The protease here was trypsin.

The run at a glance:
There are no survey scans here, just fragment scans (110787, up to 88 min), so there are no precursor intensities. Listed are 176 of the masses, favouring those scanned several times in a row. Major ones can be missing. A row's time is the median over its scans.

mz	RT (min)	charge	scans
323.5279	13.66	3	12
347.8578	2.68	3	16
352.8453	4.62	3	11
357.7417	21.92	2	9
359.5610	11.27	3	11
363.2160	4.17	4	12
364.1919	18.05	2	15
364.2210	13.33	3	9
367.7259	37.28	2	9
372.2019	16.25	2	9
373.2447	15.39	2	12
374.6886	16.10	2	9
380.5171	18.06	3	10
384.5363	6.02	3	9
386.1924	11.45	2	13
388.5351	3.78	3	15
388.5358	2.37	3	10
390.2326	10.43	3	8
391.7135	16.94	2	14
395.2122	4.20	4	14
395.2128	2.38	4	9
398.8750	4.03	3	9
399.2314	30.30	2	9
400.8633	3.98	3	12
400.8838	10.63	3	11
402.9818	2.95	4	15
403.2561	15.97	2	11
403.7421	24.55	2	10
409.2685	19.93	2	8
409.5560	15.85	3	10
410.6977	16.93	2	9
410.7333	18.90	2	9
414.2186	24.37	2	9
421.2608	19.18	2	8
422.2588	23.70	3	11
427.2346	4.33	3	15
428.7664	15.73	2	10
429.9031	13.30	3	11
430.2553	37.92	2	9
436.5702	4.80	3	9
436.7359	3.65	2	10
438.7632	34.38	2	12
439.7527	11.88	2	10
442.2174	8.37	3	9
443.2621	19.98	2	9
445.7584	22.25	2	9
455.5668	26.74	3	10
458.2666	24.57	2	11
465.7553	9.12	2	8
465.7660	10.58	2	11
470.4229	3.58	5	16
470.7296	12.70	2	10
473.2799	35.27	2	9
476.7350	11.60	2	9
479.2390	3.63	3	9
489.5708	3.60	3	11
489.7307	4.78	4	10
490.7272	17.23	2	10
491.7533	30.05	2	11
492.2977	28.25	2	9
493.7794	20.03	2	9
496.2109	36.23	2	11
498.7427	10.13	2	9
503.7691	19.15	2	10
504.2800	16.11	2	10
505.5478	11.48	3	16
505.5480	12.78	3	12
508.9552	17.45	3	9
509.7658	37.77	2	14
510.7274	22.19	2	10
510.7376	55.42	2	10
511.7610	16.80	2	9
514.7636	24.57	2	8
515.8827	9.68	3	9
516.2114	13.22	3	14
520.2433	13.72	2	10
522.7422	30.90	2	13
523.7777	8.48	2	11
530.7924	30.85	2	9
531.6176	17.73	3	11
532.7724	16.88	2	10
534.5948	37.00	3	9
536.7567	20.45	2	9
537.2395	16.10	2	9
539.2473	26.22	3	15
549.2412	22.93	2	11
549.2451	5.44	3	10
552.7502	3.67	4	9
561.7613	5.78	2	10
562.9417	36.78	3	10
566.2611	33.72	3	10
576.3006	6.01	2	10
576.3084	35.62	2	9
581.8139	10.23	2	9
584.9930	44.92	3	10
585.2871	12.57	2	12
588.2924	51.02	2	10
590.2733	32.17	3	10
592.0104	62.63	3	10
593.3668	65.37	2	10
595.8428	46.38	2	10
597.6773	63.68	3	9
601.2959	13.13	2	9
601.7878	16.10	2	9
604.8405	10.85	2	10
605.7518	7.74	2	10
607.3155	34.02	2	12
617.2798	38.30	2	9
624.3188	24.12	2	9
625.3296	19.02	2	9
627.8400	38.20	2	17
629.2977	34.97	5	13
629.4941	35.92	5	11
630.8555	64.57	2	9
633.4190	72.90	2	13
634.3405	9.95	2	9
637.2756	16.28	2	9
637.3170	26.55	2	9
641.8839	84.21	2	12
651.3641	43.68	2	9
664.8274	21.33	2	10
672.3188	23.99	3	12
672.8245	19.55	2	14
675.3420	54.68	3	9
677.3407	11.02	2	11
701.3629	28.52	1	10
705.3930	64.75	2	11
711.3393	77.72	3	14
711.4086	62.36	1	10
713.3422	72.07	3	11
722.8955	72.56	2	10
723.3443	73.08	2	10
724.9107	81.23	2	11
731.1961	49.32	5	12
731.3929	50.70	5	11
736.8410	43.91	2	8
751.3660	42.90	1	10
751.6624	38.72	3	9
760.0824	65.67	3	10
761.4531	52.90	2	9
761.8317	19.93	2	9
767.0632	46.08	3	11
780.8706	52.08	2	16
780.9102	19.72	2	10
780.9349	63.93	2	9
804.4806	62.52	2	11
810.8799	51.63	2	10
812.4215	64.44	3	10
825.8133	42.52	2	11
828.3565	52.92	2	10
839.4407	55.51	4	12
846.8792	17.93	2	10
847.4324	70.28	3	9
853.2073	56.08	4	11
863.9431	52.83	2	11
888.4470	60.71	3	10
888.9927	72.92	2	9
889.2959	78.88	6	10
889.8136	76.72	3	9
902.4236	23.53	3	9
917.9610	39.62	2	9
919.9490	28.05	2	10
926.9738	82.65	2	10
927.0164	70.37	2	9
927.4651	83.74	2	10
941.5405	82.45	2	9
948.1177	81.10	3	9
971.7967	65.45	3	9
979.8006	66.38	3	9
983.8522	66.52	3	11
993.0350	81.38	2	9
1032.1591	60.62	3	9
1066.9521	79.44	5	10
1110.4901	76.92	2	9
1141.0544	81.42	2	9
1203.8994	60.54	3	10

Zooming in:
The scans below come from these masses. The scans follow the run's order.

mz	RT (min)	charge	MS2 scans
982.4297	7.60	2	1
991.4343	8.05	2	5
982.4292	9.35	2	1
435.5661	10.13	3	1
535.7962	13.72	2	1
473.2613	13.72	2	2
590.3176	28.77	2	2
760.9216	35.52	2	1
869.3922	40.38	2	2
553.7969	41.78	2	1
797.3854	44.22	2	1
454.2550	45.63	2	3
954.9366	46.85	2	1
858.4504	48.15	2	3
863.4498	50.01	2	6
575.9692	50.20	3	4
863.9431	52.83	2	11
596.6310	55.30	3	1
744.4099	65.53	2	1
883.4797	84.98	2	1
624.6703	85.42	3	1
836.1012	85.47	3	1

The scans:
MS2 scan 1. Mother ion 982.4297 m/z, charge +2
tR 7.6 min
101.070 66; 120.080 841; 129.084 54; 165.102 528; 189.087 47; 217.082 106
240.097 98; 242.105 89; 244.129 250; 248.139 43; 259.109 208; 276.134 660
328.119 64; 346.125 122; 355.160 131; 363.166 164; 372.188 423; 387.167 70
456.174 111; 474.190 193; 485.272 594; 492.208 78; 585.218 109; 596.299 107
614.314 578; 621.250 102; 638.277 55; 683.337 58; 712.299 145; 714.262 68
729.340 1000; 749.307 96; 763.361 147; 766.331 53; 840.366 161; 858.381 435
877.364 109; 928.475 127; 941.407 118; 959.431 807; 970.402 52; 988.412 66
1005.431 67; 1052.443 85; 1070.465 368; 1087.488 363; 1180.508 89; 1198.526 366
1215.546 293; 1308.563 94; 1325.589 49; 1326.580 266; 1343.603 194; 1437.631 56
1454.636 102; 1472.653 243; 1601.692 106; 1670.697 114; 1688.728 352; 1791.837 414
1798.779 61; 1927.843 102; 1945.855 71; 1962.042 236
Peptide: FQSEEQQQTEDELQD[Dehydrated]K (0.90)
Peaks accounted for:
101.070 66 "immonium Q"; 120.080 841 "immonium F"; 129.084 54 "?"; 165.102 528 "?"; 189.087 47 "SE-CO internal"; 217.082 106 "SE internal"
240.097 98 "?"; 242.105 89 "?"; 244.129 250 "y2"; 248.139 43 "a2"; 259.109 208 "b2-NH3"; 276.134 660 "b2"
328.119 64 "?"; 346.125 122 "SEE internal"; 355.160 131 "y3-NH3"; 363.166 164 "b3"; 372.188 423 "y3"; 387.167 70 "?"
456.174 111 "?"; 474.190 193 "?"; 485.272 594 "y4"; 492.208 78 "b4"; 585.218 109 "?"; 596.299 107 "y5-H2O"
614.314 578 "y5"; 621.250 102 "b5"; 638.277 55 "?"; 683.337 58 "?"; 712.299 145 "?"; 714.262 68 "?"
729.340 1000 "y6"; 749.307 96 "b6"; 763.361 147 "?"; 766.331 53 "?"; 840.366 161 "y7-H2O"; 858.381 435 "y7"
877.364 109 "b7"; 928.475 127 "?"; 941.407 118 "?"; 959.431 807 "y8"; 970.402 52 "?"; 988.412 66 "?"
1005.431 67 "b8"; 1052.443 85 "?"; 1070.465 368 "y9-NH3"; 1087.488 363 "y9"; 1180.508 89 "?"; 1198.526 366 "y10-NH3"
1215.546 293 "y10"; 1308.563 94 "?"; 1325.589 49 "y11-H2O"; 1326.580 266 "y11-NH3"; 1343.603 194 "y11"; 1437.631 56 "?"
1454.636 102 "y12-H2O"; 1472.653 243 "y12"; 1601.692 106 "y13"; 1670.697 114 "y14-H2O"; 1688.728 352 "y14"; 1791.837 414 "?"
1798.779 61 "y15-H2O"; 1927.843 102 "?"; 1945.855 71 "?"; 1962.042 236 "?"

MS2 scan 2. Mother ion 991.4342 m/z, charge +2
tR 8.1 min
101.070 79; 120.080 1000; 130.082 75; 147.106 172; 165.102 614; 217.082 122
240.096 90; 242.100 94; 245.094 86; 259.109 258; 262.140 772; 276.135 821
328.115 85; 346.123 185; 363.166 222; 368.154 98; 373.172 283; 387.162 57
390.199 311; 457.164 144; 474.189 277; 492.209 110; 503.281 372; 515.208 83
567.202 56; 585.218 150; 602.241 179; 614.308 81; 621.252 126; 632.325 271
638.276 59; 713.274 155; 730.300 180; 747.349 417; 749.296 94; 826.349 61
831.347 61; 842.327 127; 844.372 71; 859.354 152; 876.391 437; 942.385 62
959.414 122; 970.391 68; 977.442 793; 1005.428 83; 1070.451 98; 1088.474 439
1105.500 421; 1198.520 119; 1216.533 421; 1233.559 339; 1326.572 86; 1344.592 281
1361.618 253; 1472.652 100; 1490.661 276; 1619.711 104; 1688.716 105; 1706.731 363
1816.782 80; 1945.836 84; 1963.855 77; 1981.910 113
Against scan 1, the neutral mass is about 18.01 Da heavier. Shared peaks include that scan's b2, b3, b4, b5 and b8. Shifted by that mass: scan 1's y2 to 262.140, y3 to 390.199, y4 to 503.281, y5 to 632.325, y6 to 747.349.
Peptide: FQSEEQQQTEDELQDK (0.99)
Peaks accounted for:
101.070 79 "immonium Q"; 120.080 1000 "immonium F"; 130.082 75 "?"; 147.106 172 "?"; 165.102 614 "?"; 217.082 122 "SE internal"
240.096 90 "?"; 242.100 94 "?"; 245.094 86 "?"; 259.109 258 "b2-NH3"; 262.140 772 "y2"; 276.135 821 "b2"
328.115 85 "SEE-H2O internal"; 346.123 185 "SEE internal"; 363.166 222 "b3"; 368.154 98 "?"; 373.172 283 "y3-NH3"; 387.162 57 "?"
390.199 311 "y3"; 457.164 144 "?"; 474.189 277 "?"; 492.209 110 "b4"; 503.281 372 "y4"; 515.208 83 "EEQQ internal"
567.202 56 "?"; 585.218 150 "?"; 602.241 179 "?"; 614.308 81 "y5-H2O"; 621.252 126 "b5"; 632.325 271 "y5"
638.276 59 "?"; 713.274 155 "?"; 730.300 180 "?"; 747.349 417 "y6"; 749.296 94 "?"; 826.349 61 "?"
831.347 61 "?"; 842.327 127 "?"; 844.372 71 "?"; 859.354 152 "b7-H2O"; 876.391 437 "y7"; 942.385 62 "?"
959.414 122 "?"; 970.391 68 "?"; 977.442 793 "y8"; 1005.428 83 "b8"; 1070.451 98 "?"; 1088.474 439 "b9-H2O"
1105.500 421 "y9"; 1198.520 119 "?"; 1216.533 421 "y10-NH3"; 1233.559 339 "y10"; 1326.572 86 "?"; 1344.592 281 "y11-NH3"
1361.618 253 "y11"; 1472.652 100 "y12-H2O"; 1490.661 276 "y12"; 1619.711 104 "y13"; 1688.716 105 "y14-H2O"; 1706.731 363 "y14"
1816.782 80 "y15-H2O"; 1945.836 84 "?"; 1963.855 77 "?"; 1981.910 113 "?"

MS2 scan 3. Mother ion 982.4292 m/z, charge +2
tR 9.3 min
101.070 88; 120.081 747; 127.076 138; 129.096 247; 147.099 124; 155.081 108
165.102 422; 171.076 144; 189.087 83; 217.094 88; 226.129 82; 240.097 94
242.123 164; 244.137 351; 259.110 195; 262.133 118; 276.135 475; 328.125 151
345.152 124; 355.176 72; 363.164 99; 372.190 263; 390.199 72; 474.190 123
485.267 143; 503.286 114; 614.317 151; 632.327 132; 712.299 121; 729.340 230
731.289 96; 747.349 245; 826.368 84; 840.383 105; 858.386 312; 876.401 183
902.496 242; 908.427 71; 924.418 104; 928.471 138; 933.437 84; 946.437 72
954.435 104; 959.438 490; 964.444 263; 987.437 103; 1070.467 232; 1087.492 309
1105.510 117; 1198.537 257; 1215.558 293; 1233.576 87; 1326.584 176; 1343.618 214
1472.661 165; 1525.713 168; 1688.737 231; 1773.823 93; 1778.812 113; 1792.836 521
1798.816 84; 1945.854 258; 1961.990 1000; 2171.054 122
Peptide: unknown

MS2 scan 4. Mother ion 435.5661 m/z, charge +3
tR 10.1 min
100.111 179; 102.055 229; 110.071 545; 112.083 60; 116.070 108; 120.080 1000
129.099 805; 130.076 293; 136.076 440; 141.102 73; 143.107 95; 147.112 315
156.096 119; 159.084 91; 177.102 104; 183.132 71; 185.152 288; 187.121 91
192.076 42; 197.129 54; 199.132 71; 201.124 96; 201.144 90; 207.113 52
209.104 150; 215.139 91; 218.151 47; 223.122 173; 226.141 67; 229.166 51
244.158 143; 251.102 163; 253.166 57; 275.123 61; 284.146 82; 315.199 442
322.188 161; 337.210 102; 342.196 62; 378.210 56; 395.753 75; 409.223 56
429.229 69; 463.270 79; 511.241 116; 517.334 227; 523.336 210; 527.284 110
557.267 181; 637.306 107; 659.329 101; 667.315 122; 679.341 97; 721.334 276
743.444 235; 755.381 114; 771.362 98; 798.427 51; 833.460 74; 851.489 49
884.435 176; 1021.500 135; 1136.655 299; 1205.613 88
Peptide: VLAHLDEPDPAK (0.99)
Peaks accounted for:
100.111 179 "?"; 102.055 229 "immonium E"; 110.071 545 "immonium H"; 112.083 60 "?"; 116.070 108 "?"; 120.080 1000 "?"
129.099 805 "?"; 130.076 293 "?"; 136.076 440 "?"; 141.102 73 "?"; 143.107 95 "?"; 147.112 315 "y1"
156.096 119 "?"; 159.084 91 "?"; 177.102 104 "?"; 183.132 71 "?"; 185.152 288 "?"; 187.121 91 "?"
192.076 42 "?"; 197.129 54 "?"; 199.132 71 "?"; 201.124 96 "y2-NH3"; 201.144 90 "?"; 207.113 52 "?"
209.104 150 "?"; 215.139 91 "?"; 218.151 47 "y2"; 223.122 173 "?"; 226.141 67 "?"; 229.166 51 "?"
244.158 143 "?"; 251.102 163 "?"; 253.166 57 "?"; 275.123 61 "?"; 284.146 82 "?"; 315.199 442 "y3"
322.188 161 "LAH internal"; 337.210 102 "?"; 342.196 62 "?"; 378.210 56 "?"; 395.753 75 "?"; 409.223 56 "?"
429.229 69 "b8-H2O 2+"; 463.270 79 "?"; 511.241 116 "?"; 517.334 227 "?"; 523.336 210 "?"; 527.284 110 "y5"
557.267 181 "?"; 637.306 107 "?"; 659.329 101 "?"; 667.315 122 "?"; 679.341 97 "?"; 721.334 276 "?"
743.444 235 "?"; 755.381 114 "?"; 771.362 98 "y7"; 798.427 51 "?"; 833.460 74 "?"; 851.489 49 "?"
884.435 176 "y8"; 1021.500 135 "y9"; 1136.655 299 "?"; 1205.613 88 "y11"

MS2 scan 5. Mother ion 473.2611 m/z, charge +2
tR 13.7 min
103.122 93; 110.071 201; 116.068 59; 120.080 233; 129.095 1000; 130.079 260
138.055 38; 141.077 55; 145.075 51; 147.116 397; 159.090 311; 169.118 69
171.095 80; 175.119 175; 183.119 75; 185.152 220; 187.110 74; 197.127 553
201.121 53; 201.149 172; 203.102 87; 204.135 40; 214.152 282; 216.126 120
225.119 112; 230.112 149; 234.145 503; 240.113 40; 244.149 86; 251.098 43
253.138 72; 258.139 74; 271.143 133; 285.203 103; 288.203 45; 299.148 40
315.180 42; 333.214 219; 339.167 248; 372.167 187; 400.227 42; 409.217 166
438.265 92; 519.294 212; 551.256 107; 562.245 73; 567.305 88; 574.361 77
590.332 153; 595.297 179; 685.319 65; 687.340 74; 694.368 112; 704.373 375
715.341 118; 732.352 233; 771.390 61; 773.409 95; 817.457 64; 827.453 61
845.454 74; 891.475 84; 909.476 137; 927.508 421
Peptide: QINAWVSK (0.99)
Peaks accounted for:
103.122 93 "?"; 110.071 201 "?"; 116.068 59 "?"; 120.080 233 "?"; 129.095 1000 "?"; 130.079 260 "?"
138.055 38 "?"; 141.077 55 "?"; 145.075 51 "?"; 147.116 397 "y1"; 159.090 311 "immonium W"; 169.118 69 "?"
171.095 80 "?"; 175.119 175 "?"; 183.119 75 "?"; 185.152 220 "?"; 187.110 74 "?"; 197.127 553 "?"
201.121 53 "?"; 201.149 172 "?"; 203.102 87 "?"; 204.135 40 "?"; 214.152 282 "?"; 216.126 120 "?"
225.119 112 "?"; 230.112 149 "?"; 234.145 503 "y2"; 240.113 40 "?"; 244.149 86 "?"; 251.098 43 "?"
253.138 72 "?"; 258.139 74 "?"; 271.143 133 "?"; 285.203 103 "?"; 288.203 45 "?"; 299.148 40 "?"
315.180 42 "?"; 333.214 219 "y3"; 339.167 248 "b3-NH3"; 372.167 187 "NAW internal"; 400.227 42 "y7-H2O 2+"; 409.217 166 "b4-H2O"
438.265 92 "?"; 519.294 212 "y4"; 551.256 107 "?"; 562.245 73 "?"; 567.305 88 "?"; 574.361 77 "?"
590.332 153 "y5"; 595.297 179 "b5-H2O"; 685.319 65 "?"; 687.340 74 "y6-NH3"; 694.368 112 "b6-H2O"; 704.373 375 "y6"
715.341 118 "?"; 732.352 233 "?"; 771.390 61 "?"; 773.409 95 "?"; 817.457 64 "y7"; 827.453 61 "?"
845.454 74 "?"; 891.475 84 "?"; 909.476 137 "?"; 927.508 421 "?"

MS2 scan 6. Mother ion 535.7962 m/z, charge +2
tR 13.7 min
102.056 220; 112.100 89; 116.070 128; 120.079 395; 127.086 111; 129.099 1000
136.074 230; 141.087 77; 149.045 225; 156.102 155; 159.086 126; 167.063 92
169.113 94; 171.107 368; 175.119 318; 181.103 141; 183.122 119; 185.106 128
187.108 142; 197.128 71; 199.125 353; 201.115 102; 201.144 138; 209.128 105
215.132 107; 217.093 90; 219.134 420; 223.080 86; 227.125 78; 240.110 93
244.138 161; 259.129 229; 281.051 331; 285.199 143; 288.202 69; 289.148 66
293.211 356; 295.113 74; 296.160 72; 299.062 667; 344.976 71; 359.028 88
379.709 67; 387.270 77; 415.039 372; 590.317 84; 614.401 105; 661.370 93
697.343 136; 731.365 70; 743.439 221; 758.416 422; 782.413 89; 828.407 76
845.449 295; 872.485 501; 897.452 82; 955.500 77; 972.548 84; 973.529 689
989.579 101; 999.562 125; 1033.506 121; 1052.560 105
Peptide: PTEENIVIR (0.99)
Peaks accounted for:
102.056 220 "immonium E"; 112.100 89 "?"; 116.070 128 "?"; 120.079 395 "?"; 127.086 111 "?"; 129.099 1000 "?"
136.074 230 "?"; 141.087 77 "?"; 149.045 225 "?"; 156.102 155 "?"; 159.086 126 "?"; 167.063 92 "?"
169.113 94 "?"; 171.107 368 "?"; 175.119 318 "y1"; 181.103 141 "?"; 183.122 119 "?"; 185.106 128 "?"
187.108 142 "?"; 197.128 71 "?"; 199.125 353 "?"; 201.115 102 "?"; 201.144 138 "?"; 209.128 105 "?"
215.132 107 "?"; 217.093 90 "?"; 219.134 420 "?"; 223.080 86 "?"; 227.125 78 "?"; 240.110 93 "?"
244.138 161 "?"; 259.129 229 "?"; 281.051 331 "?"; 285.199 143 "?"; 288.202 69 "y2"; 289.148 66 "?"
293.211 356 "?"; 295.113 74 "?"; 296.160 72 "?"; 299.062 667 "?"; 344.976 71 "?"; 359.028 88 "?"
379.709 67 "?"; 387.270 77 "y3"; 415.039 372 "?"; 590.317 84 "?"; 614.401 105 "y5"; 661.370 93 "?"
697.343 136 "?"; 731.365 70 "?"; 743.439 221 "y6"; 758.416 422 "?"; 782.413 89 "?"; 828.407 76 "?"
845.449 295 "?"; 872.485 501 "y7"; 897.452 82 "?"; 955.500 77 "?"; 972.548 84 "?"; 973.529 689 "y8"
989.579 101 "?"; 999.562 125 "?"; 1033.506 121 "?"; 1052.560 105 "?"

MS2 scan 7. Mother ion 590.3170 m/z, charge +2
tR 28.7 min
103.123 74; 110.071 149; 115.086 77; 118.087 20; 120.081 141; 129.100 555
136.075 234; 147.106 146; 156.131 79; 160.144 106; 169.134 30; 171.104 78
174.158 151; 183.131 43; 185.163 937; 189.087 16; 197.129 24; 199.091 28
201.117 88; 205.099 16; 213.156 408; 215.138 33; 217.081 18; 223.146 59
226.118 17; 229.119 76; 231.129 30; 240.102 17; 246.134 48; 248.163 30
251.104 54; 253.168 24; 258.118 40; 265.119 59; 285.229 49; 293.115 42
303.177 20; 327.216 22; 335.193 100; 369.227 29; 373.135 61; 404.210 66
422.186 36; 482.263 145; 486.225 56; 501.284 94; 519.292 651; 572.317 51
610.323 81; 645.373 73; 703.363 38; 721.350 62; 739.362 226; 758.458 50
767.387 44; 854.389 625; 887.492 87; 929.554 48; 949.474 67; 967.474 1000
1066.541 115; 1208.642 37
Peptide: LVIDEQFSTK (0.99)
Peaks accounted for:
103.123 74 "?"; 110.071 149 "?"; 115.086 77 "?"; 118.087 20 "?"; 120.081 141 "immonium F"; 129.100 555 "?"
136.075 234 "?"; 147.106 146 "?"; 156.131 79 "?"; 160.144 106 "?"; 169.134 30 "?"; 171.104 78 "?"
174.158 151 "?"; 183.131 43 "?"; 185.163 937 "a2"; 189.087 16 "ST internal"; 197.129 24 "?"; 199.091 28 "?"
201.117 88 "?"; 205.099 16 "?"; 213.156 408 "?"; 215.138 33 "?"; 217.081 18 "?"; 223.146 59 "?"
226.118 17 "?"; 229.119 76 "ID internal"; 231.129 30 "?"; 240.102 17 "?"; 246.134 48 "?"; 248.163 30 "y2"
251.104 54 "?"; 253.168 24 "?"; 258.118 40 "?"; 265.119 59 "?"; 285.229 49 "?"; 293.115 42 "?"
303.177 20 "?"; 327.216 22 "?"; 335.193 100 "y3"; 369.227 29 "?"; 373.135 61 "DEQ internal"; 404.210 66 "?"
422.186 36 "?"; 482.263 145 "y4"; 486.225 56 "?"; 501.284 94 "?"; 519.292 651 "?"; 572.317 51 "?"
610.323 81 "y5"; 645.373 73 "?"; 703.363 38 "?"; 721.350 62 "y6-H2O"; 739.362 226 "y6"; 758.458 50 "?"
767.387 44 "?"; 854.389 625 "y7"; 887.492 87 "?"; 929.554 48 "?"; 949.474 67 "?"; 967.474 1000 "y8"
1066.541 115 "y9"; 1208.642 37 "?"

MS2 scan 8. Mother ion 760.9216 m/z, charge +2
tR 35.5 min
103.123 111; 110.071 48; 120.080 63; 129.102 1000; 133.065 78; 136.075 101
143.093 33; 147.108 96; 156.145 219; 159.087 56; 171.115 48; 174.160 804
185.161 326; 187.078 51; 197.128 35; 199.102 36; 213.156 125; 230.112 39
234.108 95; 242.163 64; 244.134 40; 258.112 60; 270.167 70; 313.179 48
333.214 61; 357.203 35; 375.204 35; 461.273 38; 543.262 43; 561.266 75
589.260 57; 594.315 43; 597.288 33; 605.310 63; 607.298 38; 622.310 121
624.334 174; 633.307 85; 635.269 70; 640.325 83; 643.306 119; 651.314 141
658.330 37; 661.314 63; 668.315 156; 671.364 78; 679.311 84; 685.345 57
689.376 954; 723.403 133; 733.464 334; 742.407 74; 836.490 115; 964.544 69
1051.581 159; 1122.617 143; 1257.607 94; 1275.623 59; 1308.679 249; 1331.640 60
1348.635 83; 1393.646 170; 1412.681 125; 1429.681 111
Peptide: LVGEASQLVYQSVK (0.99)
Peaks accounted for:
103.123 111 "?"; 110.071 48 "?"; 120.080 63 "?"; 129.102 1000 "y1-H2O"; 133.065 78 "?"; 136.075 101 "immonium Y"
143.093 33 "?"; 147.108 96 "?"; 156.145 219 "?"; 159.087 56 "?"; 171.115 48 "?"; 174.160 804 "?"
185.161 326 "?"; 187.078 51 "?"; 197.128 35 "?"; 199.102 36 "?"; 213.156 125 "b2"; 230.112 39 "?"
234.108 95 "?"; 242.163 64 "?"; 244.134 40 "?"; 258.112 60 "?"; 270.167 70 "?"; 313.179 48 "?"
333.214 61 "y3"; 357.203 35 "?"; 375.204 35 "?"; 461.273 38 "y4"; 543.262 43 "?"; 561.266 75 "?"
589.260 57 "?"; 594.315 43 "?"; 597.288 33 "?"; 605.310 63 "?"; 607.298 38 "y5-NH3"; 622.310 121 "?"
624.334 174 "y5"; 633.307 85 "?"; 635.269 70 "?"; 640.325 83 "?"; 643.306 119 "?"; 651.314 141 "?"
658.330 37 "?"; 661.314 63 "?"; 668.315 156 "b7-NH3"; 671.364 78 "?"; 679.311 84 "?"; 685.345 57 "b7"
689.376 954 "?"; 723.403 133 "y6"; 733.464 334 "?"; 742.407 74 "?"; 836.490 115 "y7"; 964.544 69 "y8"
1051.581 159 "y9"; 1122.617 143 "y10"; 1257.607 94 "?"; 1275.623 59 "?"; 1308.679 249 "y12"; 1331.640 60 "?"
1348.635 83 "?"; 1393.646 170 "?"; 1412.681 125 "?"; 1429.681 111 "?"

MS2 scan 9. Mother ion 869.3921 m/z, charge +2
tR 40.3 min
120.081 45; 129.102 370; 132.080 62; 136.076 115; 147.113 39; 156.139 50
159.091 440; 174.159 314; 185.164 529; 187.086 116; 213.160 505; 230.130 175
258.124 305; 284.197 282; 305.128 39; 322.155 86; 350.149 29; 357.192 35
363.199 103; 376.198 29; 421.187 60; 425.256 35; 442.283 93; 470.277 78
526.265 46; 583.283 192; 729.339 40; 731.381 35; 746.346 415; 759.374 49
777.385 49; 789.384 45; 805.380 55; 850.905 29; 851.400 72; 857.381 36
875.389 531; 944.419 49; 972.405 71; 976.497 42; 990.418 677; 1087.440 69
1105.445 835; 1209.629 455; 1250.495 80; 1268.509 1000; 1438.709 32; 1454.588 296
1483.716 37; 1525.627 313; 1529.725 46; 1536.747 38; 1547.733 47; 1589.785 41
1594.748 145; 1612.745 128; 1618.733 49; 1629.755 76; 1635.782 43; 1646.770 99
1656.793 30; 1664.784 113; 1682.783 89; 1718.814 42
Peptide: LVAWYDN[Deamidated]EYGYSTR (0.99)
Peaks accounted for:
120.081 45 "?"; 129.102 370 "?"; 132.080 62 "?"; 136.076 115 "immonium Y"; 147.113 39 "?"; 156.139 50 "?"
159.091 440 "immonium W"; 174.159 314 "?"; 185.164 529 "a2"; 187.086 116 "?"; 213.160 505 "b2"; 230.130 175 "AW-CO internal"
258.124 305 "AW internal"; 284.197 282 "b3"; 305.128 39 "?"; 322.155 86 "WY-CO internal"; 350.149 29 "WY internal"; 357.192 35 "VAW internal"
363.199 103 "y3"; 376.198 29 "?"; 421.187 60 "AWY internal"; 425.256 35 "?"; 442.283 93 "a4"; 470.277 78 "b4"
526.265 46 "y4"; 583.283 192 "y5"; 729.339 40 "?"; 731.381 35 "?"; 746.346 415 "y6"; 759.374 49 "?"
777.385 49 "?"; 789.384 45 "?"; 805.380 55 "?"; 850.905 29 "?"; 851.400 72 "?"; 857.381 36 "y7-H2O"
875.389 531 "y7"; 944.419 49 "?"; 972.405 71 "y8-H2O"; 976.497 42 "?"; 990.418 677 "y8"; 1087.440 69 "y9-H2O"
1105.445 835 "y9"; 1209.629 455 "?"; 1250.495 80 "y10-H2O"; 1268.509 1000 "y10"; 1438.709 32 "?"; 1454.588 296 "y11"
1483.716 37 "?"; 1525.627 313 "y12"; 1529.725 46 "?"; 1536.747 38 "?"; 1547.733 47 "?"; 1589.785 41 "?"
1594.748 145 "?"; 1612.745 128 "?"; 1618.733 49 "?"; 1629.755 76 "?"; 1635.782 43 "?"; 1646.770 99 "?"
1656.793 30 "?"; 1664.784 113 "?"; 1682.783 89 "?"; 1718.814 42 "?"

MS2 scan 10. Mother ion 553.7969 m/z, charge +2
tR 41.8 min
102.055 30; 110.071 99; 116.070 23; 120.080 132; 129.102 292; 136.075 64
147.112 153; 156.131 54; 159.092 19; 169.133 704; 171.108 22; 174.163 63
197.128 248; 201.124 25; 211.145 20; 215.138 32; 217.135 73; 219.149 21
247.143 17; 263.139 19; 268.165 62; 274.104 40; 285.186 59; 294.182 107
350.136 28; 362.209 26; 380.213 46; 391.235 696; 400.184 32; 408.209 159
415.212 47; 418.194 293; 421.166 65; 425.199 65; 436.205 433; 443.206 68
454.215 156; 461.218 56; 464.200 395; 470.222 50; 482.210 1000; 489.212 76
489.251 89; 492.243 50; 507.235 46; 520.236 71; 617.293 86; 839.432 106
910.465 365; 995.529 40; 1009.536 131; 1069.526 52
Peptide: PVASDFVPFK (0.99)
Peaks accounted for:
102.055 30 "?"; 110.071 99 "?"; 116.070 23 "?"; 120.080 132 "immonium F"; 129.102 292 "y1-H2O"; 136.075 64 "?"
147.112 153 "y1"; 156.131 54 "?"; 159.092 19 "?"; 169.133 704 "a2"; 171.108 22 "?"; 174.163 63 "?"
197.128 248 "b2"; 201.124 25 "?"; 211.145 20 "?"; 215.138 32 "?"; 217.135 73 "?"; 219.149 21 "?"
247.143 17 "?"; 263.139 19 "?"; 268.165 62 "b3"; 274.104 40 "ASD internal"; 285.186 59 "?"; 294.182 107 "y2"
350.136 28 "SDF internal"; 362.209 26 "?"; 380.213 46 "?"; 391.235 696 "y3"; 400.184 32 "?"; 408.209 159 "?"
415.212 47 "?"; 418.194 293 "?"; 421.166 65 "?"; 425.199 65 "?"; 436.205 433 "?"; 443.206 68 "?"
454.215 156 "?"; 461.218 56 "?"; 464.200 395 "?"; 470.222 50 "b5"; 482.210 1000 "?"; 489.212 76 "?"
489.251 89 "?"; 492.243 50 "?"; 507.235 46 "?"; 520.236 71 "?"; 617.293 86 "b6"; 839.432 106 "y7"
910.465 365 "y8"; 995.529 40 "?"; 1009.536 131 "y9"; 1069.526 52 "?"

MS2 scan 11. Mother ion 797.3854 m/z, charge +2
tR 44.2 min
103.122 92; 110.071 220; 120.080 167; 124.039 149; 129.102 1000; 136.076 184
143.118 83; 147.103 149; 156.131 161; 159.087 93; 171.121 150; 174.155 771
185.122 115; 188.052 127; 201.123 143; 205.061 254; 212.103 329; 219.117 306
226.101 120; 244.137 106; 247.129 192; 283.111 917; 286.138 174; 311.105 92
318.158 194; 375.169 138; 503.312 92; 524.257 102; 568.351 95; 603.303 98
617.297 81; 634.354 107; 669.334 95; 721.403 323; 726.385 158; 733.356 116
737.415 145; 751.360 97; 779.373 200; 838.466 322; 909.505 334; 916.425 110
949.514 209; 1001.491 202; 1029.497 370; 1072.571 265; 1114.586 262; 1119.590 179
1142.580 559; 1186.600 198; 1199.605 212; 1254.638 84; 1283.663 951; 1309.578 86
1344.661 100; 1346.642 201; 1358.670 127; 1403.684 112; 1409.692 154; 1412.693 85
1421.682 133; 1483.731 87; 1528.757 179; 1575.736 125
Peptide: M[Oxidation]YPNYATSFSVLGK (0.99)
Peaks accounted for:
103.122 92 "?"; 110.071 220 "?"; 120.080 167 "immonium F"; 124.039 149 "?"; 129.102 1000 "y1-H2O"; 136.076 184 "immonium Y"
143.118 83 "?"; 147.103 149 "?"; 156.131 161 "?"; 159.087 93 "?"; 171.121 150 "?"; 174.155 771 "?"
185.122 115 "?"; 188.052 127 "?"; 201.123 143 "?"; 205.061 254 "?"; 212.103 329 "?"; 219.117 306 "?"
226.101 120 "?"; 244.137 106 "?"; 247.129 192 "?"; 283.111 917 "a2"; 286.138 174 "?"; 311.105 92 "b2"
318.158 194 "?"; 375.169 138 "YPN internal"; 503.312 92 "y5"; 524.257 102 "?"; 568.351 95 "?"; 603.303 98 "?"
617.297 81 "?"; 634.354 107 "?"; 669.334 95 "?"; 721.403 323 "?"; 726.385 158 "?"; 733.356 116 "?"
737.415 145 "y7"; 751.360 97 "?"; 779.373 200 "?"; 838.466 322 "y8"; 909.505 334 "y9"; 916.425 110 "?"
949.514 209 "?"; 1001.491 202 "?"; 1029.497 370 "?"; 1072.571 265 "y10"; 1114.586 262 "?"; 1119.590 179 "?"
1142.580 559 "?"; 1186.600 198 "y11"; 1199.605 212 "?"; 1254.638 84 "?"; 1283.663 951 "y12"; 1309.578 86 "?"
1344.661 100 "?"; 1346.642 201 "?"; 1358.670 127 "?"; 1403.684 112 "?"; 1409.692 154 "?"; 1412.693 85 "?"
1421.682 133 "?"; 1483.731 87 "?"; 1528.757 179 "?"; 1575.736 125 "?"

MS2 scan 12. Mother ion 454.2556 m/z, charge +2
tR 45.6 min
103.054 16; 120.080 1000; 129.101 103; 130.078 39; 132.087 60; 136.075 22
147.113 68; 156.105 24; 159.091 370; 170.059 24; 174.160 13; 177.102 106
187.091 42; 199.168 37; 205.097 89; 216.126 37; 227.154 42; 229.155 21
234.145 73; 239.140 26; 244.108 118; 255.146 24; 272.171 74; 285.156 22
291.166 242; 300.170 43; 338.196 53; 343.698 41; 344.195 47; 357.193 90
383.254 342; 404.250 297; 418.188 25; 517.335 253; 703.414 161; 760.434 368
Peptide: FGWIIGSK (0.99)
Peaks accounted for:
103.054 16 "?"; 120.080 1000 "immonium F"; 129.101 103 "y1-H2O"; 130.078 39 "?"; 132.087 60 "?"; 136.075 22 "?"
147.113 68 "y1"; 156.105 24 "?"; 159.091 370 "immonium W"; 170.059 24 "?"; 174.160 13 "?"; 177.102 106 "a2"
187.091 42 "?"; 199.168 37 "?"; 205.097 89 "b2"; 216.126 37 "?"; 227.154 42 "?"; 229.155 21 "?"
234.145 73 "y2"; 239.140 26 "?"; 244.108 118 "GW internal"; 255.146 24 "?"; 272.171 74 "?"; 285.156 22 "?"
291.166 242 "y3"; 300.170 43 "WI internal"; 338.196 53 "?"; 343.698 41 "y6-NH3 2+"; 344.195 47 "?"; 357.193 90 "GWI internal"
383.254 342 "?"; 404.250 297 "y4"; 418.188 25 "?"; 517.335 253 "y5"; 703.414 161 "y6"; 760.434 368 "y7"

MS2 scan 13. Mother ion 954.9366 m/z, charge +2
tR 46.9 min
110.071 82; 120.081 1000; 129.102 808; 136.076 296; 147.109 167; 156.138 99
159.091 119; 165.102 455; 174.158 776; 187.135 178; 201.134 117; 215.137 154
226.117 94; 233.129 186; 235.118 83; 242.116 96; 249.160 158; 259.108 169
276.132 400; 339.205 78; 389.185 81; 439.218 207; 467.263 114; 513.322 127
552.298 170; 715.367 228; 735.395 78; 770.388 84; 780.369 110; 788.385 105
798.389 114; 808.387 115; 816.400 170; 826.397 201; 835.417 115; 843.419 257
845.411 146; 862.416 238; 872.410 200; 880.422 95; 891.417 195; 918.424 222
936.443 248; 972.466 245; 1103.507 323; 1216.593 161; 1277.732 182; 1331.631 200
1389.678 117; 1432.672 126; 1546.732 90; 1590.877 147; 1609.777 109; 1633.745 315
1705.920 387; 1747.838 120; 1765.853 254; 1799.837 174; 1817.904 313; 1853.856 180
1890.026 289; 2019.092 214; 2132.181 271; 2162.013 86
Peptide: FQSNTDLMEQYLYEK (0.99)
Peaks accounted for:
110.071 82 "?"; 120.081 1000 "immonium F"; 129.102 808 "y1-H2O"; 136.076 296 "immonium Y"; 147.109 167 "?"; 156.138 99 "?"
159.091 119 "?"; 165.102 455 "?"; 174.158 776 "?"; 187.135 178 "?"; 201.134 117 "?"; 215.137 154 "?"
226.117 94 "?"; 233.129 186 "?"; 235.118 83 "?"; 242.116 96 "?"; 249.160 158 "?"; 259.108 169 "b2-NH3"
276.132 400 "b2"; 339.205 78 "?"; 389.185 81 "?"; 439.218 207 "y3"; 467.263 114 "?"; 513.322 127 "?"
552.298 170 "y4"; 715.367 228 "y5"; 735.395 78 "?"; 770.388 84 "?"; 780.369 110 "?"; 788.385 105 "?"
798.389 114 "?"; 808.387 115 "?"; 816.400 170 "?"; 826.397 201 "y6-NH3"; 835.417 115 "?"; 843.419 257 "y6"
845.411 146 "?"; 862.416 238 "?"; 872.410 200 "y14-H2O 2+"; 880.422 95 "?"; 891.417 195 "?"; 918.424 222 "?"
936.443 248 "?"; 972.466 245 "y7"; 1103.507 323 "y8"; 1216.593 161 "y9"; 1277.732 182 "?"; 1331.631 200 "y10"
1389.678 117 "?"; 1432.672 126 "y11"; 1546.732 90 "y12"; 1590.877 147 "?"; 1609.777 109 "?"; 1633.745 315 "b13"
1705.920 387 "?"; 1747.838 120 "?"; 1765.853 254 "?"; 1799.837 174 "?"; 1817.904 313 "?"; 1853.856 180 "?"
1890.026 289 "?"; 2019.092 214 "?"; 2132.181 271 "?"; 2162.013 86 "?"

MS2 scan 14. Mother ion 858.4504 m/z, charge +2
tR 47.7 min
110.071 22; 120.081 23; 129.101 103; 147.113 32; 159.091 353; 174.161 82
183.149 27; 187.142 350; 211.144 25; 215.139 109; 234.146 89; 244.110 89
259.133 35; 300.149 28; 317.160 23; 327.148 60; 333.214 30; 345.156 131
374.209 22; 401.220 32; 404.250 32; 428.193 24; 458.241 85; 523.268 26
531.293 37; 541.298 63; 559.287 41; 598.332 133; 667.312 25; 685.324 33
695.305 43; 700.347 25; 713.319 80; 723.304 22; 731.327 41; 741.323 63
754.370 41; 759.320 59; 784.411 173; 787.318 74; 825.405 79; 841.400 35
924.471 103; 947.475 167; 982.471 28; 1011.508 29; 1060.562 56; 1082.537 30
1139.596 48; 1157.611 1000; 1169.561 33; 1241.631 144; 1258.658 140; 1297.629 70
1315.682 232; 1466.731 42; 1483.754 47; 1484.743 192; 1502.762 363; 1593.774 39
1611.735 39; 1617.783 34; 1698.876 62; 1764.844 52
Peptide: TIWGTPLYWGHAVSK (0.99)
Peaks accounted for:
110.071 22 "immonium H"; 120.081 23 "?"; 129.101 103 "y1-H2O"; 147.113 32 "y1"; 159.091 353 "immonium W"; 174.161 82 "?"
183.149 27 "PL-CO internal"; 187.142 350 "a2"; 211.144 25 "PL internal"; 215.139 109 "b2"; 234.146 89 "y2"; 244.110 89 "WG internal"
259.133 35 "?"; 300.149 28 "?"; 317.160 23 "?"; 327.148 60 "WGT-H2O internal"; 333.214 30 "y3"; 345.156 131 "WGT internal"
374.209 22 "PLY internal"; 401.220 32 "b3"; 404.250 32 "y4"; 428.193 24 "?"; 458.241 85 "b4"; 523.268 26 "?"
531.293 37 "a5"; 541.298 63 "?"; 559.287 41 "b5"; 598.332 133 "y6"; 667.312 25 "?"; 685.324 33 "?"
695.305 43 "?"; 700.347 25 "?"; 713.319 80 "?"; 723.304 22 "?"; 731.327 41 "?"; 741.323 63 "?"
754.370 41 "PLYWGH internal"; 759.320 59 "?"; 784.411 173 "y7"; 787.318 74 "?"; 825.405 79 "?"; 841.400 35 "?"
924.471 103 "?"; 947.475 167 "y8"; 982.471 28 "?"; 1011.508 29 "?"; 1060.562 56 "y9"; 1082.537 30 "?"
1139.596 48 "y10-H2O"; 1157.611 1000 "y10"; 1169.561 33 "?"; 1241.631 144 "y11-NH3"; 1258.658 140 "y11"; 1297.629 70 "?"
1315.682 232 "y12"; 1466.731 42 "?"; 1483.754 47 "y13-H2O"; 1484.743 192 "y13-NH3"; 1502.762 363 "?"; 1593.774 39 "?"
1611.735 39 "?"; 1617.783 34 "?"; 1698.876 62 "?"; 1764.844 52 "?"

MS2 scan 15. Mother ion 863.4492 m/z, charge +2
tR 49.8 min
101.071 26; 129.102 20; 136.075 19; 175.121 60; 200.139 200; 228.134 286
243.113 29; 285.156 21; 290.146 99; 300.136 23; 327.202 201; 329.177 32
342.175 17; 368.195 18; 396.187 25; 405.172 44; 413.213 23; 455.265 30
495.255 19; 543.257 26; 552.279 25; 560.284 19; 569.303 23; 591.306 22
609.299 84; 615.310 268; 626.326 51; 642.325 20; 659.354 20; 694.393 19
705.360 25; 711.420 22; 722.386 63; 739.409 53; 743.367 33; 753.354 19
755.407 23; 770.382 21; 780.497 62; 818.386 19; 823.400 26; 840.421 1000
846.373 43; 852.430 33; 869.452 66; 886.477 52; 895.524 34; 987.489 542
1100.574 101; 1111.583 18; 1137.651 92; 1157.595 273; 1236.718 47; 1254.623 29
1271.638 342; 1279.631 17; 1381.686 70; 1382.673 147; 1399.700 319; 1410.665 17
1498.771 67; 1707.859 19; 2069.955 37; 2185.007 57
Peptide: NLVQNGLFPQPLDDR (0.99)
Peaks accounted for:
101.071 26 "immonium Q"; 129.102 20 "?"; 136.075 19 "?"; 175.121 60 "y1"; 200.139 200 "a2"; 228.134 286 "b2"
243.113 29 "?"; 285.156 21 "NGL internal"; 290.146 99 "y2"; 300.136 23 "?"; 327.202 201 "b3"; 329.177 32 "?"
342.175 17 "VQN internal"; 368.195 18 "?"; 396.187 25 "?"; 405.172 44 "y3"; 413.213 23 "QNGL internal"; 455.265 30 "b4"
495.255 19 "?"; 543.257 26 "?"; 552.279 25 "b5-NH3"; 560.284 19 "?"; 569.303 23 "b5"; 591.306 22 "?"
609.299 84 "b6-NH3"; 615.310 268 "y5"; 626.326 51 "b6"; 642.325 20 "?"; 659.354 20 "?"; 694.393 19 "?"
705.360 25 "?"; 711.420 22 "a7"; 722.386 63 "b7-NH3"; 739.409 53 "b7"; 743.367 33 "y6"; 753.354 19 "?"
755.407 23 "?"; 770.382 21 "?"; 780.497 62 "?"; 818.386 19 "?"; 823.400 26 "y7-NH3"; 840.421 1000 "y7"
846.373 43 "?"; 852.430 33 "?"; 869.452 66 "b8-NH3"; 886.477 52 "b8"; 895.524 34 "?"; 987.489 542 "y8"
1100.574 101 "y9"; 1111.583 18 "b10"; 1137.651 92 "?"; 1157.595 273 "y10"; 1236.718 47 "?"; 1254.623 29 "?"
1271.638 342 "y11"; 1279.631 17 "?"; 1381.686 70 "y12-H2O"; 1382.673 147 "y12-NH3"; 1399.700 319 "y12"; 1410.665 17 "?"
1498.771 67 "y13"; 1707.859 19 "?"; 2069.955 37 "?"; 2185.007 57 "?"

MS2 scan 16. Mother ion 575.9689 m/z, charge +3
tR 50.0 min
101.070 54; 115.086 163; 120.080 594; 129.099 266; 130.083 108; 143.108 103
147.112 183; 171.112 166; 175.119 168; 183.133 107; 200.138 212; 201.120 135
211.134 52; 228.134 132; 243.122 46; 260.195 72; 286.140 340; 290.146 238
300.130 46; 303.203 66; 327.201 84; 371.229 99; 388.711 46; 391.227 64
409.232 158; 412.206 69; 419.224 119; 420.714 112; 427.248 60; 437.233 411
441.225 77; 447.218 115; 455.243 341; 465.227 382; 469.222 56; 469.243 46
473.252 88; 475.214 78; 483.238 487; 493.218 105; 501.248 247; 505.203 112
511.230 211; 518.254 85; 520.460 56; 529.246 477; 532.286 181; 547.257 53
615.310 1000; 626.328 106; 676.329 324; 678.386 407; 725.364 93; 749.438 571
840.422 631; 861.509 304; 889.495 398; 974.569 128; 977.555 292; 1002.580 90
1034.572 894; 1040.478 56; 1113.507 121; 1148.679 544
The same neutral mass as scan 15, in a different charge state and at about the same time. Recurring here: scan 15's b2, b3, b6, y1, y2, y5 and y7.
Peptide: NLVQNGLFPQPLDDR (0.99)
Peaks accounted for:
101.070 54 "immonium Q"; 115.086 163 "?"; 120.080 594 "immonium F"; 129.099 266 "?"; 130.083 108 "?"; 143.108 103 "?"
147.112 183 "?"; 171.112 166 "?"; 175.119 168 "y1"; 183.133 107 "?"; 200.138 212 "a2"; 201.120 135 "?"
211.134 52 "?"; 228.134 132 "b2"; 243.122 46 "?"; 260.195 72 "?"; 286.140 340 "?"; 290.146 238 "y2"
300.130 46 "QNG internal"; 303.203 66 "?"; 327.201 84 "b3"; 371.229 99 "?"; 388.711 46 "?"; 391.227 64 "?"
409.232 158 "?"; 412.206 69 "?"; 419.224 119 "?"; 420.714 112 "y7 2+"; 427.248 60 "?"; 437.233 411 "?"
441.225 77 "?"; 447.218 115 "?"; 455.243 341 "?"; 465.227 382 "?"; 469.222 56 "?"; 469.243 46 "?"
473.252 88 "?"; 475.214 78 "?"; 483.238 487 "?"; 493.218 105 "?"; 501.248 247 "?"; 505.203 112 "?"
511.230 211 "?"; 518.254 85 "y4"; 520.460 56 "?"; 529.246 477 "?"; 532.286 181 "?"; 547.257 53 "?"
615.310 1000 "y5"; 626.328 106 "b6"; 676.329 324 "?"; 678.386 407 "?"; 725.364 93 "y6-H2O"; 749.438 571 "?"
840.422 631 "y7"; 861.509 304 "?"; 889.495 398 "?"; 974.569 128 "?"; 977.555 292 "?"; 1002.580 90 "?"
1034.572 894 "?"; 1040.478 56 "?"; 1113.507 121 "?"; 1148.679 544 "?"

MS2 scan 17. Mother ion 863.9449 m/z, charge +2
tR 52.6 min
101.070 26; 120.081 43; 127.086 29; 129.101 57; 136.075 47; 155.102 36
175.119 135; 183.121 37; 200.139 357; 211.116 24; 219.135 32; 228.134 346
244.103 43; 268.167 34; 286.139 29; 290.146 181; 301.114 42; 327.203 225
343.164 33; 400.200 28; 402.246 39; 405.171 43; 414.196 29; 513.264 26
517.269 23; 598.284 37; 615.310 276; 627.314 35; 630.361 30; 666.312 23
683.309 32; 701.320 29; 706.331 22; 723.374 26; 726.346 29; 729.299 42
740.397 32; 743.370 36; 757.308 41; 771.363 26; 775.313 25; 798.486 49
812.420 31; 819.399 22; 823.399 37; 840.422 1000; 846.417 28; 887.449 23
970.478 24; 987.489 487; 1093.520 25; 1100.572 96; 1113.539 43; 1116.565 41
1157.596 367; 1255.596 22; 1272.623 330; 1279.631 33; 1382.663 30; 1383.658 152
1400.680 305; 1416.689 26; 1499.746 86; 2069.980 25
Relative to scan 16, this peptide measures about 0.99 Da heavier. Recurring here: that scan's b2, b3, y1, y2, y5 and y7. Moved by the same mass: that scan's b6 to 627.314.
Peptide: NLVQN[Deamidated]GLFPQPLDDR (0.99)
Peaks accounted for:
101.070 26 "immonium Q"; 120.081 43 "immonium F"; 127.086 29 "?"; 129.101 57 "?"; 136.075 47 "?"; 155.102 36 "?"
175.119 135 "y1"; 183.121 37 "?"; 200.139 357 "a2"; 211.116 24 "?"; 219.135 32 "?"; 228.134 346 "b2"
244.103 43 "?"; 268.167 34 "?"; 286.139 29 "N[Deamidated]GL internal"; 290.146 181 "y2"; 301.114 42 "QN[Deamidated]G internal"; 327.203 225 "b3"
343.164 33 "VQN[Deamidated] internal"; 400.200 28 "?"; 402.246 39 "?"; 405.171 43 "y3"; 414.196 29 "QN[Deamidated]GL internal"; 513.264 26 "?"
517.269 23 "?"; 598.284 37 "y5-NH3"; 615.310 276 "y5"; 627.314 35 "b6"; 630.361 30 "?"; 666.312 23 "PQPLDD internal"
683.309 32 "?"; 701.320 29 "?"; 706.331 22 "?"; 723.374 26 "b7-NH3"; 726.346 29 "y6-NH3"; 729.299 42 "?"
740.397 32 "b7"; 743.370 36 "y6"; 757.308 41 "?"; 771.363 26 "?"; 775.313 25 "?"; 798.486 49 "?"
812.420 31 "?"; 819.399 22 "?"; 823.399 37 "y7-NH3"; 840.422 1000 "y7"; 846.417 28 "?"; 887.449 23 "?"
970.478 24 "?"; 987.489 487 "y8"; 1093.520 25 "?"; 1100.572 96 "y9"; 1113.539 43 "?"; 1116.565 41 "?"
1157.596 367 "y10"; 1255.596 22 "y11-NH3"; 1272.623 330 "y11"; 1279.631 33 "?"; 1382.663 30 "y12-H2O"; 1383.658 152 "y12-NH3"
1400.680 305 "y12"; 1416.689 26 "?"; 1499.746 86 "y13"; 2069.980 25 "?"

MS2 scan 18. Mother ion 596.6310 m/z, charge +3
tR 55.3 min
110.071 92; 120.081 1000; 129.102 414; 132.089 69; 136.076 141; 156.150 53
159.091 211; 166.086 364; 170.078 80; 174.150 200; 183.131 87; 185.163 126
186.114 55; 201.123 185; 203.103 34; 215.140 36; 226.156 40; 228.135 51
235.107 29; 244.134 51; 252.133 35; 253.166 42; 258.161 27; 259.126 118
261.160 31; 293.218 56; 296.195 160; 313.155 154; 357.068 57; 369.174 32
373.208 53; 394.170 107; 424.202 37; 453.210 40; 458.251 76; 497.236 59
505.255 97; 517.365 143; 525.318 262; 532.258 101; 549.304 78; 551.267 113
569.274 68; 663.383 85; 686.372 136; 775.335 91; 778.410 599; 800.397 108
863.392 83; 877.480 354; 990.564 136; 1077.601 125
Peptide: DKETDWVLNVEPWR isolated at M+1 (0.30) or other (0.70)
Peaks accounted for:
110.071 92 "?"; 120.081 1000 "?"; 129.102 414 "?"; 132.089 69 "?"; 136.076 141 "?"; 156.150 53 "?"
159.091 211 "immonium W"; 166.086 364 "?"; 170.078 80 "?"; 174.150 200 "?"; 183.131 87 "?"; 185.163 126 "?"
186.114 55 "?"; 201.123 185 "?"; 203.103 34 "?"; 215.140 36 "?"; 226.156 40 "?"; 228.135 51 "?"
235.107 29 "?"; 244.134 51 "b2"; 252.133 35 "?"; 253.166 42 "?"; 258.161 27 "?"; 259.126 118 "?"
261.160 31 "?"; 293.218 56 "?"; 296.195 160 "?"; 313.155 154 "?"; 357.068 57 "?"; 369.174 32 "?"
373.208 53 "?"; 394.170 107 "?"; 424.202 37 "?"; 453.210 40 "?"; 458.251 76 "y3"; 497.236 59 "?"
505.255 97 "?"; 517.365 143 "?"; 525.318 262 "?"; 532.258 101 "?"; 549.304 78 "?"; 551.267 113 "b9 2+"
569.274 68 "y4-H2O"; 663.383 85 "?"; 686.372 136 "y5"; 775.335 91 "b6"; 778.410 599 "?"; 800.397 108 "y6"
863.392 83 "?"; 877.480 354 "?"; 990.564 136 "?"; 1077.601 125 "?"

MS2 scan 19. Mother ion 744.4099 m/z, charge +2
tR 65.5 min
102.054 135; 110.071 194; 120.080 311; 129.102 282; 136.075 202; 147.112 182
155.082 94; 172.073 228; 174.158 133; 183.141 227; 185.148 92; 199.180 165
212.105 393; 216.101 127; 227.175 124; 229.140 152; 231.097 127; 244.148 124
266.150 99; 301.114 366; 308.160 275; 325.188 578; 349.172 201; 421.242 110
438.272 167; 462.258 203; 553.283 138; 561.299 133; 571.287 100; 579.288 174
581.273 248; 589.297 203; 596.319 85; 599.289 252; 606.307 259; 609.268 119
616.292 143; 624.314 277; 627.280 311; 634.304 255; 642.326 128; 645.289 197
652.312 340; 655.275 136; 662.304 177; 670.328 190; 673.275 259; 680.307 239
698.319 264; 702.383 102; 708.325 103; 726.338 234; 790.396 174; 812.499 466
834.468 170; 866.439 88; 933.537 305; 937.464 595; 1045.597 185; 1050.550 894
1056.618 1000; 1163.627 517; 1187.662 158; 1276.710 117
Peptide: NPLILFDNVISDK (0.99)
Peaks accounted for:
102.054 135 "?"; 110.071 194 "?"; 120.080 311 "immonium F"; 129.102 282 "y1-H2O"; 136.075 202 "?"; 147.112 182 "y1"
155.082 94 "?"; 172.073 228 "?"; 174.158 133 "?"; 183.141 227 "?"; 185.148 92 "?"; 199.180 165 "?"
212.105 393 "b2"; 216.101 127 "?"; 227.175 124 "?"; 229.140 152 "?"; 231.097 127 "?"; 244.148 124 "?"
266.150 99 "?"; 301.114 366 "?"; 308.160 275 "b3-NH3"; 325.188 578 "b3"; 349.172 201 "y3"; 421.242 110 "b4-NH3"
438.272 167 "b4"; 462.258 203 "y4"; 553.283 138 "?"; 561.299 133 "?"; 571.287 100 "?"; 579.288 174 "?"
581.273 248 "?"; 589.297 203 "?"; 596.319 85 "?"; 599.289 252 "?"; 606.307 259 "?"; 609.268 119 "?"
616.292 143 "?"; 624.314 277 "?"; 627.280 311 "?"; 634.304 255 "?"; 642.326 128 "?"; 645.289 197 "?"
652.312 340 "?"; 655.275 136 "?"; 662.304 177 "?"; 670.328 190 "?"; 673.275 259 "?"; 680.307 239 "?"
698.319 264 "?"; 702.383 102 "?"; 708.325 103 "?"; 726.338 234 "?"; 790.396 174 "y7"; 812.499 466 "?"
834.468 170 "?"; 866.439 88 "?"; 933.537 305 "?"; 937.464 595 "y8"; 1045.597 185 "?"; 1050.550 894 "y9"
1056.618 1000 "?"; 1163.627 517 "y10"; 1187.662 158 "?"; 1276.710 117 "y11"

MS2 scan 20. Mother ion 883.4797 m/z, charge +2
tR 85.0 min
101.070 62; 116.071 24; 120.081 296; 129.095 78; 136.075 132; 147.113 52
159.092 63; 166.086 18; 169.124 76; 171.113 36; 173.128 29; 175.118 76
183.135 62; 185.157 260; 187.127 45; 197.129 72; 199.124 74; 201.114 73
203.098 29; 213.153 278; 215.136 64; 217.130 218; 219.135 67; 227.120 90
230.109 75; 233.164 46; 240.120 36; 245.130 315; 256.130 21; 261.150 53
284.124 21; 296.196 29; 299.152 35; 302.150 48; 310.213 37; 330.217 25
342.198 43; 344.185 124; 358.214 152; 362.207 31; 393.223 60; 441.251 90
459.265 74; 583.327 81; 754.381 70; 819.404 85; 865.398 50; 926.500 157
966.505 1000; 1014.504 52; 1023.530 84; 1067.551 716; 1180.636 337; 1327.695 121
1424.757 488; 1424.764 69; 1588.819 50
Peptide: VLEPFITPSLFEAFR (0.99)
Peaks accounted for:
101.070 62 "?"; 116.071 24 "?"; 120.081 296 "immonium F"; 129.095 78 "?"; 136.075 132 "?"; 147.113 52 "?"
159.092 63 "?"; 166.086 18 "?"; 169.124 76 "?"; 171.113 36 "?"; 173.128 29 "?"; 175.118 76 "y1"
183.135 62 "?"; 185.157 260 "?"; 187.127 45 "?"; 197.129 72 "IT-H2O internal"; 199.124 74 "?"; 201.114 73 "?"
203.098 29 "?"; 213.153 278 "?"; 215.136 64 "IT internal"; 217.130 218 "?"; 219.135 67 "?"; 227.120 90 "?"
230.109 75 "?"; 233.164 46 "?"; 240.120 36 "?"; 245.130 315 "PF internal"; 256.130 21 "?"; 261.150 53 "?"
284.124 21 "?"; 296.196 29 "?"; 299.152 35 "?"; 302.150 48 "?"; 310.213 37 "?"; 330.217 25 "?"
342.198 43 "b3"; 344.185 124 "?"; 358.214 152 "PFI internal"; 362.207 31 "FIT internal"; 393.223 60 "y3"; 441.251 90 "?"
459.265 74 "?"; 583.327 81 "?"; 754.381 70 "?"; 819.404 85 "?"; 865.398 50 "?"; 926.500 157 "?"
966.505 1000 "y8"; 1014.504 52 "?"; 1023.530 84 "?"; 1067.551 716 "y9"; 1180.636 337 "y10"; 1327.695 121 "y11"
1424.757 488 "y12"; 1424.764 69 "?"; 1588.819 50 "?"

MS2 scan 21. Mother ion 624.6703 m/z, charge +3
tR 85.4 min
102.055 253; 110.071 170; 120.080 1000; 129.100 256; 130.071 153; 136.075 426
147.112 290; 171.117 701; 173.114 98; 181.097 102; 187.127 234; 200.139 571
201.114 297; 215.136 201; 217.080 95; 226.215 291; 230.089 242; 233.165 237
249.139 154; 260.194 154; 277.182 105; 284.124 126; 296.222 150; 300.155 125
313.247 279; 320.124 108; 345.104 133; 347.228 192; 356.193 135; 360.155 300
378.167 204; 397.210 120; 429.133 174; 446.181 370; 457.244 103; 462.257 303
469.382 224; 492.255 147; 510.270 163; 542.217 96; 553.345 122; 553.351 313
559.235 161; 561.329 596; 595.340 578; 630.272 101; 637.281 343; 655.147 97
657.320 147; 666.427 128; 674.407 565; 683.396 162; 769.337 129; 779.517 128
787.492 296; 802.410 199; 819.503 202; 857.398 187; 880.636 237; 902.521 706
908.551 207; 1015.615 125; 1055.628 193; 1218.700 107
Peptide: NIQTAEEALDLIVDSIK (0.99)
Peaks accounted for:
102.055 253 "immonium E"; 110.071 170 "?"; 120.080 1000 "?"; 129.100 256 "?"; 130.071 153 "?"; 136.075 426 "?"
147.112 290 "y1"; 171.117 701 "?"; 173.114 98 "?"; 181.097 102 "?"; 187.127 234 "?"; 200.139 571 "a2"
201.114 297 "?"; 215.136 201 "?"; 217.080 95 "?"; 226.215 291 "?"; 230.089 242 "?"; 233.165 237 "?"
249.139 154 "?"; 260.194 154 "y2"; 277.182 105 "?"; 284.124 126 "?"; 296.222 150 "?"; 300.155 125 "ALD internal"
313.247 279 "?"; 320.124 108 "?"; 345.104 133 "?"; 347.228 192 "y3"; 356.193 135 "b3"; 360.155 300 "?"
378.167 204 "?"; 397.210 120 "?"; 429.133 174 "?"; 446.181 370 "?"; 457.244 103 "b4"; 462.257 303 "y4"
469.382 224 "?"; 492.255 147 "?"; 510.270 163 "b5-H2O"; 542.217 96 "?"; 553.345 122 "?"; 553.351 313 "?"
559.235 161 "?"; 561.329 596 "y5"; 595.340 578 "?"; 630.272 101 "?"; 637.281 343 "?"; 655.147 97 "?"
657.320 147 "b6"; 666.427 128 "?"; 674.407 565 "y6"; 683.396 162 "?"; 769.337 129 "b7-NH3"; 779.517 128 "?"
787.492 296 "y7"; 802.410 199 "?"; 819.503 202 "?"; 857.398 187 "b8"; 880.636 237 "?"; 902.521 706 "y8"
908.551 207 "?"; 1015.615 125 "y9"; 1055.628 193 "?"; 1218.700 107 "?"

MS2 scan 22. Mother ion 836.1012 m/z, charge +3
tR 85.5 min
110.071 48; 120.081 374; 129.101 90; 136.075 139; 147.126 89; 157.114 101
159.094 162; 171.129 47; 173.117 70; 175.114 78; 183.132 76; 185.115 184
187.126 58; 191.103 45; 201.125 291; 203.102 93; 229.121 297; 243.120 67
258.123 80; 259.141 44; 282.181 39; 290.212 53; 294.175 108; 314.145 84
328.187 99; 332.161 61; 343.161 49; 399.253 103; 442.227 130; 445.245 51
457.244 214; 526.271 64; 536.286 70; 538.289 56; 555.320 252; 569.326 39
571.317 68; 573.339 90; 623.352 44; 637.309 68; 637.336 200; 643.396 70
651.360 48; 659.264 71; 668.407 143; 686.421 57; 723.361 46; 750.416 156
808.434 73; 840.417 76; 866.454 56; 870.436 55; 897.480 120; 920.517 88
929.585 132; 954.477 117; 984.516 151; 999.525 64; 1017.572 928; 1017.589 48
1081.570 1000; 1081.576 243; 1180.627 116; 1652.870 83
Peptide: DLVNLLSEANQEVPSFLTTIM[Oxidation]R (0.99)
Peaks accounted for:
110.071 48 "?"; 120.081 374 "immonium F"; 129.101 90 "?"; 136.075 139 "?"; 147.126 89 "?"; 157.114 101 "?"
159.094 162 "?"; 171.129 47 "?"; 173.117 70 "?"; 175.114 78 "?"; 183.132 76 "?"; 185.115 184 "?"
187.126 58 "?"; 191.103 45 "?"; 201.125 291 "a2"; 203.102 93 "TT internal"; 229.121 297 "b2"; 243.120 67 "?"
258.123 80 "?"; 259.141 44 "?"; 282.181 39 "?"; 290.212 53 "?"; 294.175 108 "?"; 314.145 84 "ANQ internal"
328.187 99 "b3"; 332.161 61 "PSF internal"; 343.161 49 "?"; 399.253 103 "?"; 442.227 130 "b4"; 445.245 51 "PSFL internal"
457.244 214 "?"; 526.271 64 "?"; 536.286 70 "y4"; 538.289 56 "b5-NH3"; 555.320 252 "b5"; 569.326 39 "?"
571.317 68 "?"; 573.339 90 "y5-CH4SO"; 623.352 44 "?"; 637.309 68 "?"; 637.336 200 "y5"; 643.396 70 "?"
651.360 48 "b6-NH3"; 659.264 71 "?"; 668.407 143 "b6"; 686.421 57 "y6-CH4SO"; 723.361 46 "?"; 750.416 156 "y6"
808.434 73 "?"; 840.417 76 "?"; 866.454 56 "b8-H2O"; 870.436 55 "?"; 897.480 120 "y7"; 920.517 88 "y8-CH4SO"
929.585 132 "?"; 954.477 117 "?"; 984.516 151 "y8"; 999.525 64 "?"; 1017.572 928 "y9-CH4SO"; 1017.589 48 "?"
1081.570 1000 "y9"; 1081.576 243 "?"; 1180.627 116 "y10"; 1652.870 83 "?"

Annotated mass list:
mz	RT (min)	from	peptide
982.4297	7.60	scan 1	FQSEEQQQTEDELQD[Dehydrated]K
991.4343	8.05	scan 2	FQSEEQQQTEDELQDK
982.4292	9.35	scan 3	unknown
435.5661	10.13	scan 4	VLAHLDEPDPAK
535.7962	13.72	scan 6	PTEENIVIR
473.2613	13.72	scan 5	QINAWVSK
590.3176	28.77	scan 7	LVIDEQFSTK
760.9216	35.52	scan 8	LVGEASQLVYQSVK
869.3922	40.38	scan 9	LVAWYDN[Deamidated]EYGYSTR
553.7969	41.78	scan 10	PVASDFVPFK
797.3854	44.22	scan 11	M[Oxidation]YPNYATSFSVLGK
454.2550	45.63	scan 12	FGWIIGSK
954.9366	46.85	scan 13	FQSNTDLMEQYLYEK
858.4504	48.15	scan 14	TIWGTPLYWGHAVSK
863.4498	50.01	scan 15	NLVQNGLFPQPLDDR
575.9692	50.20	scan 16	NLVQNGLFPQPLDDR
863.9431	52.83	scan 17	NLVQN[Deamidated]GLFPQPLDDR
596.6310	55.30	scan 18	DKETDWVLNVEPWR isolated at M+1 (only a guess)
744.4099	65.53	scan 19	NPLILFDNVISDK
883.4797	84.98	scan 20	VLEPFITPSLFEAFR
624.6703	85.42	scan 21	NIQTAEEALDLIVDSIK
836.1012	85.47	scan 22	DLVNLLSEANQEVPSFLTTIM[Oxidation]R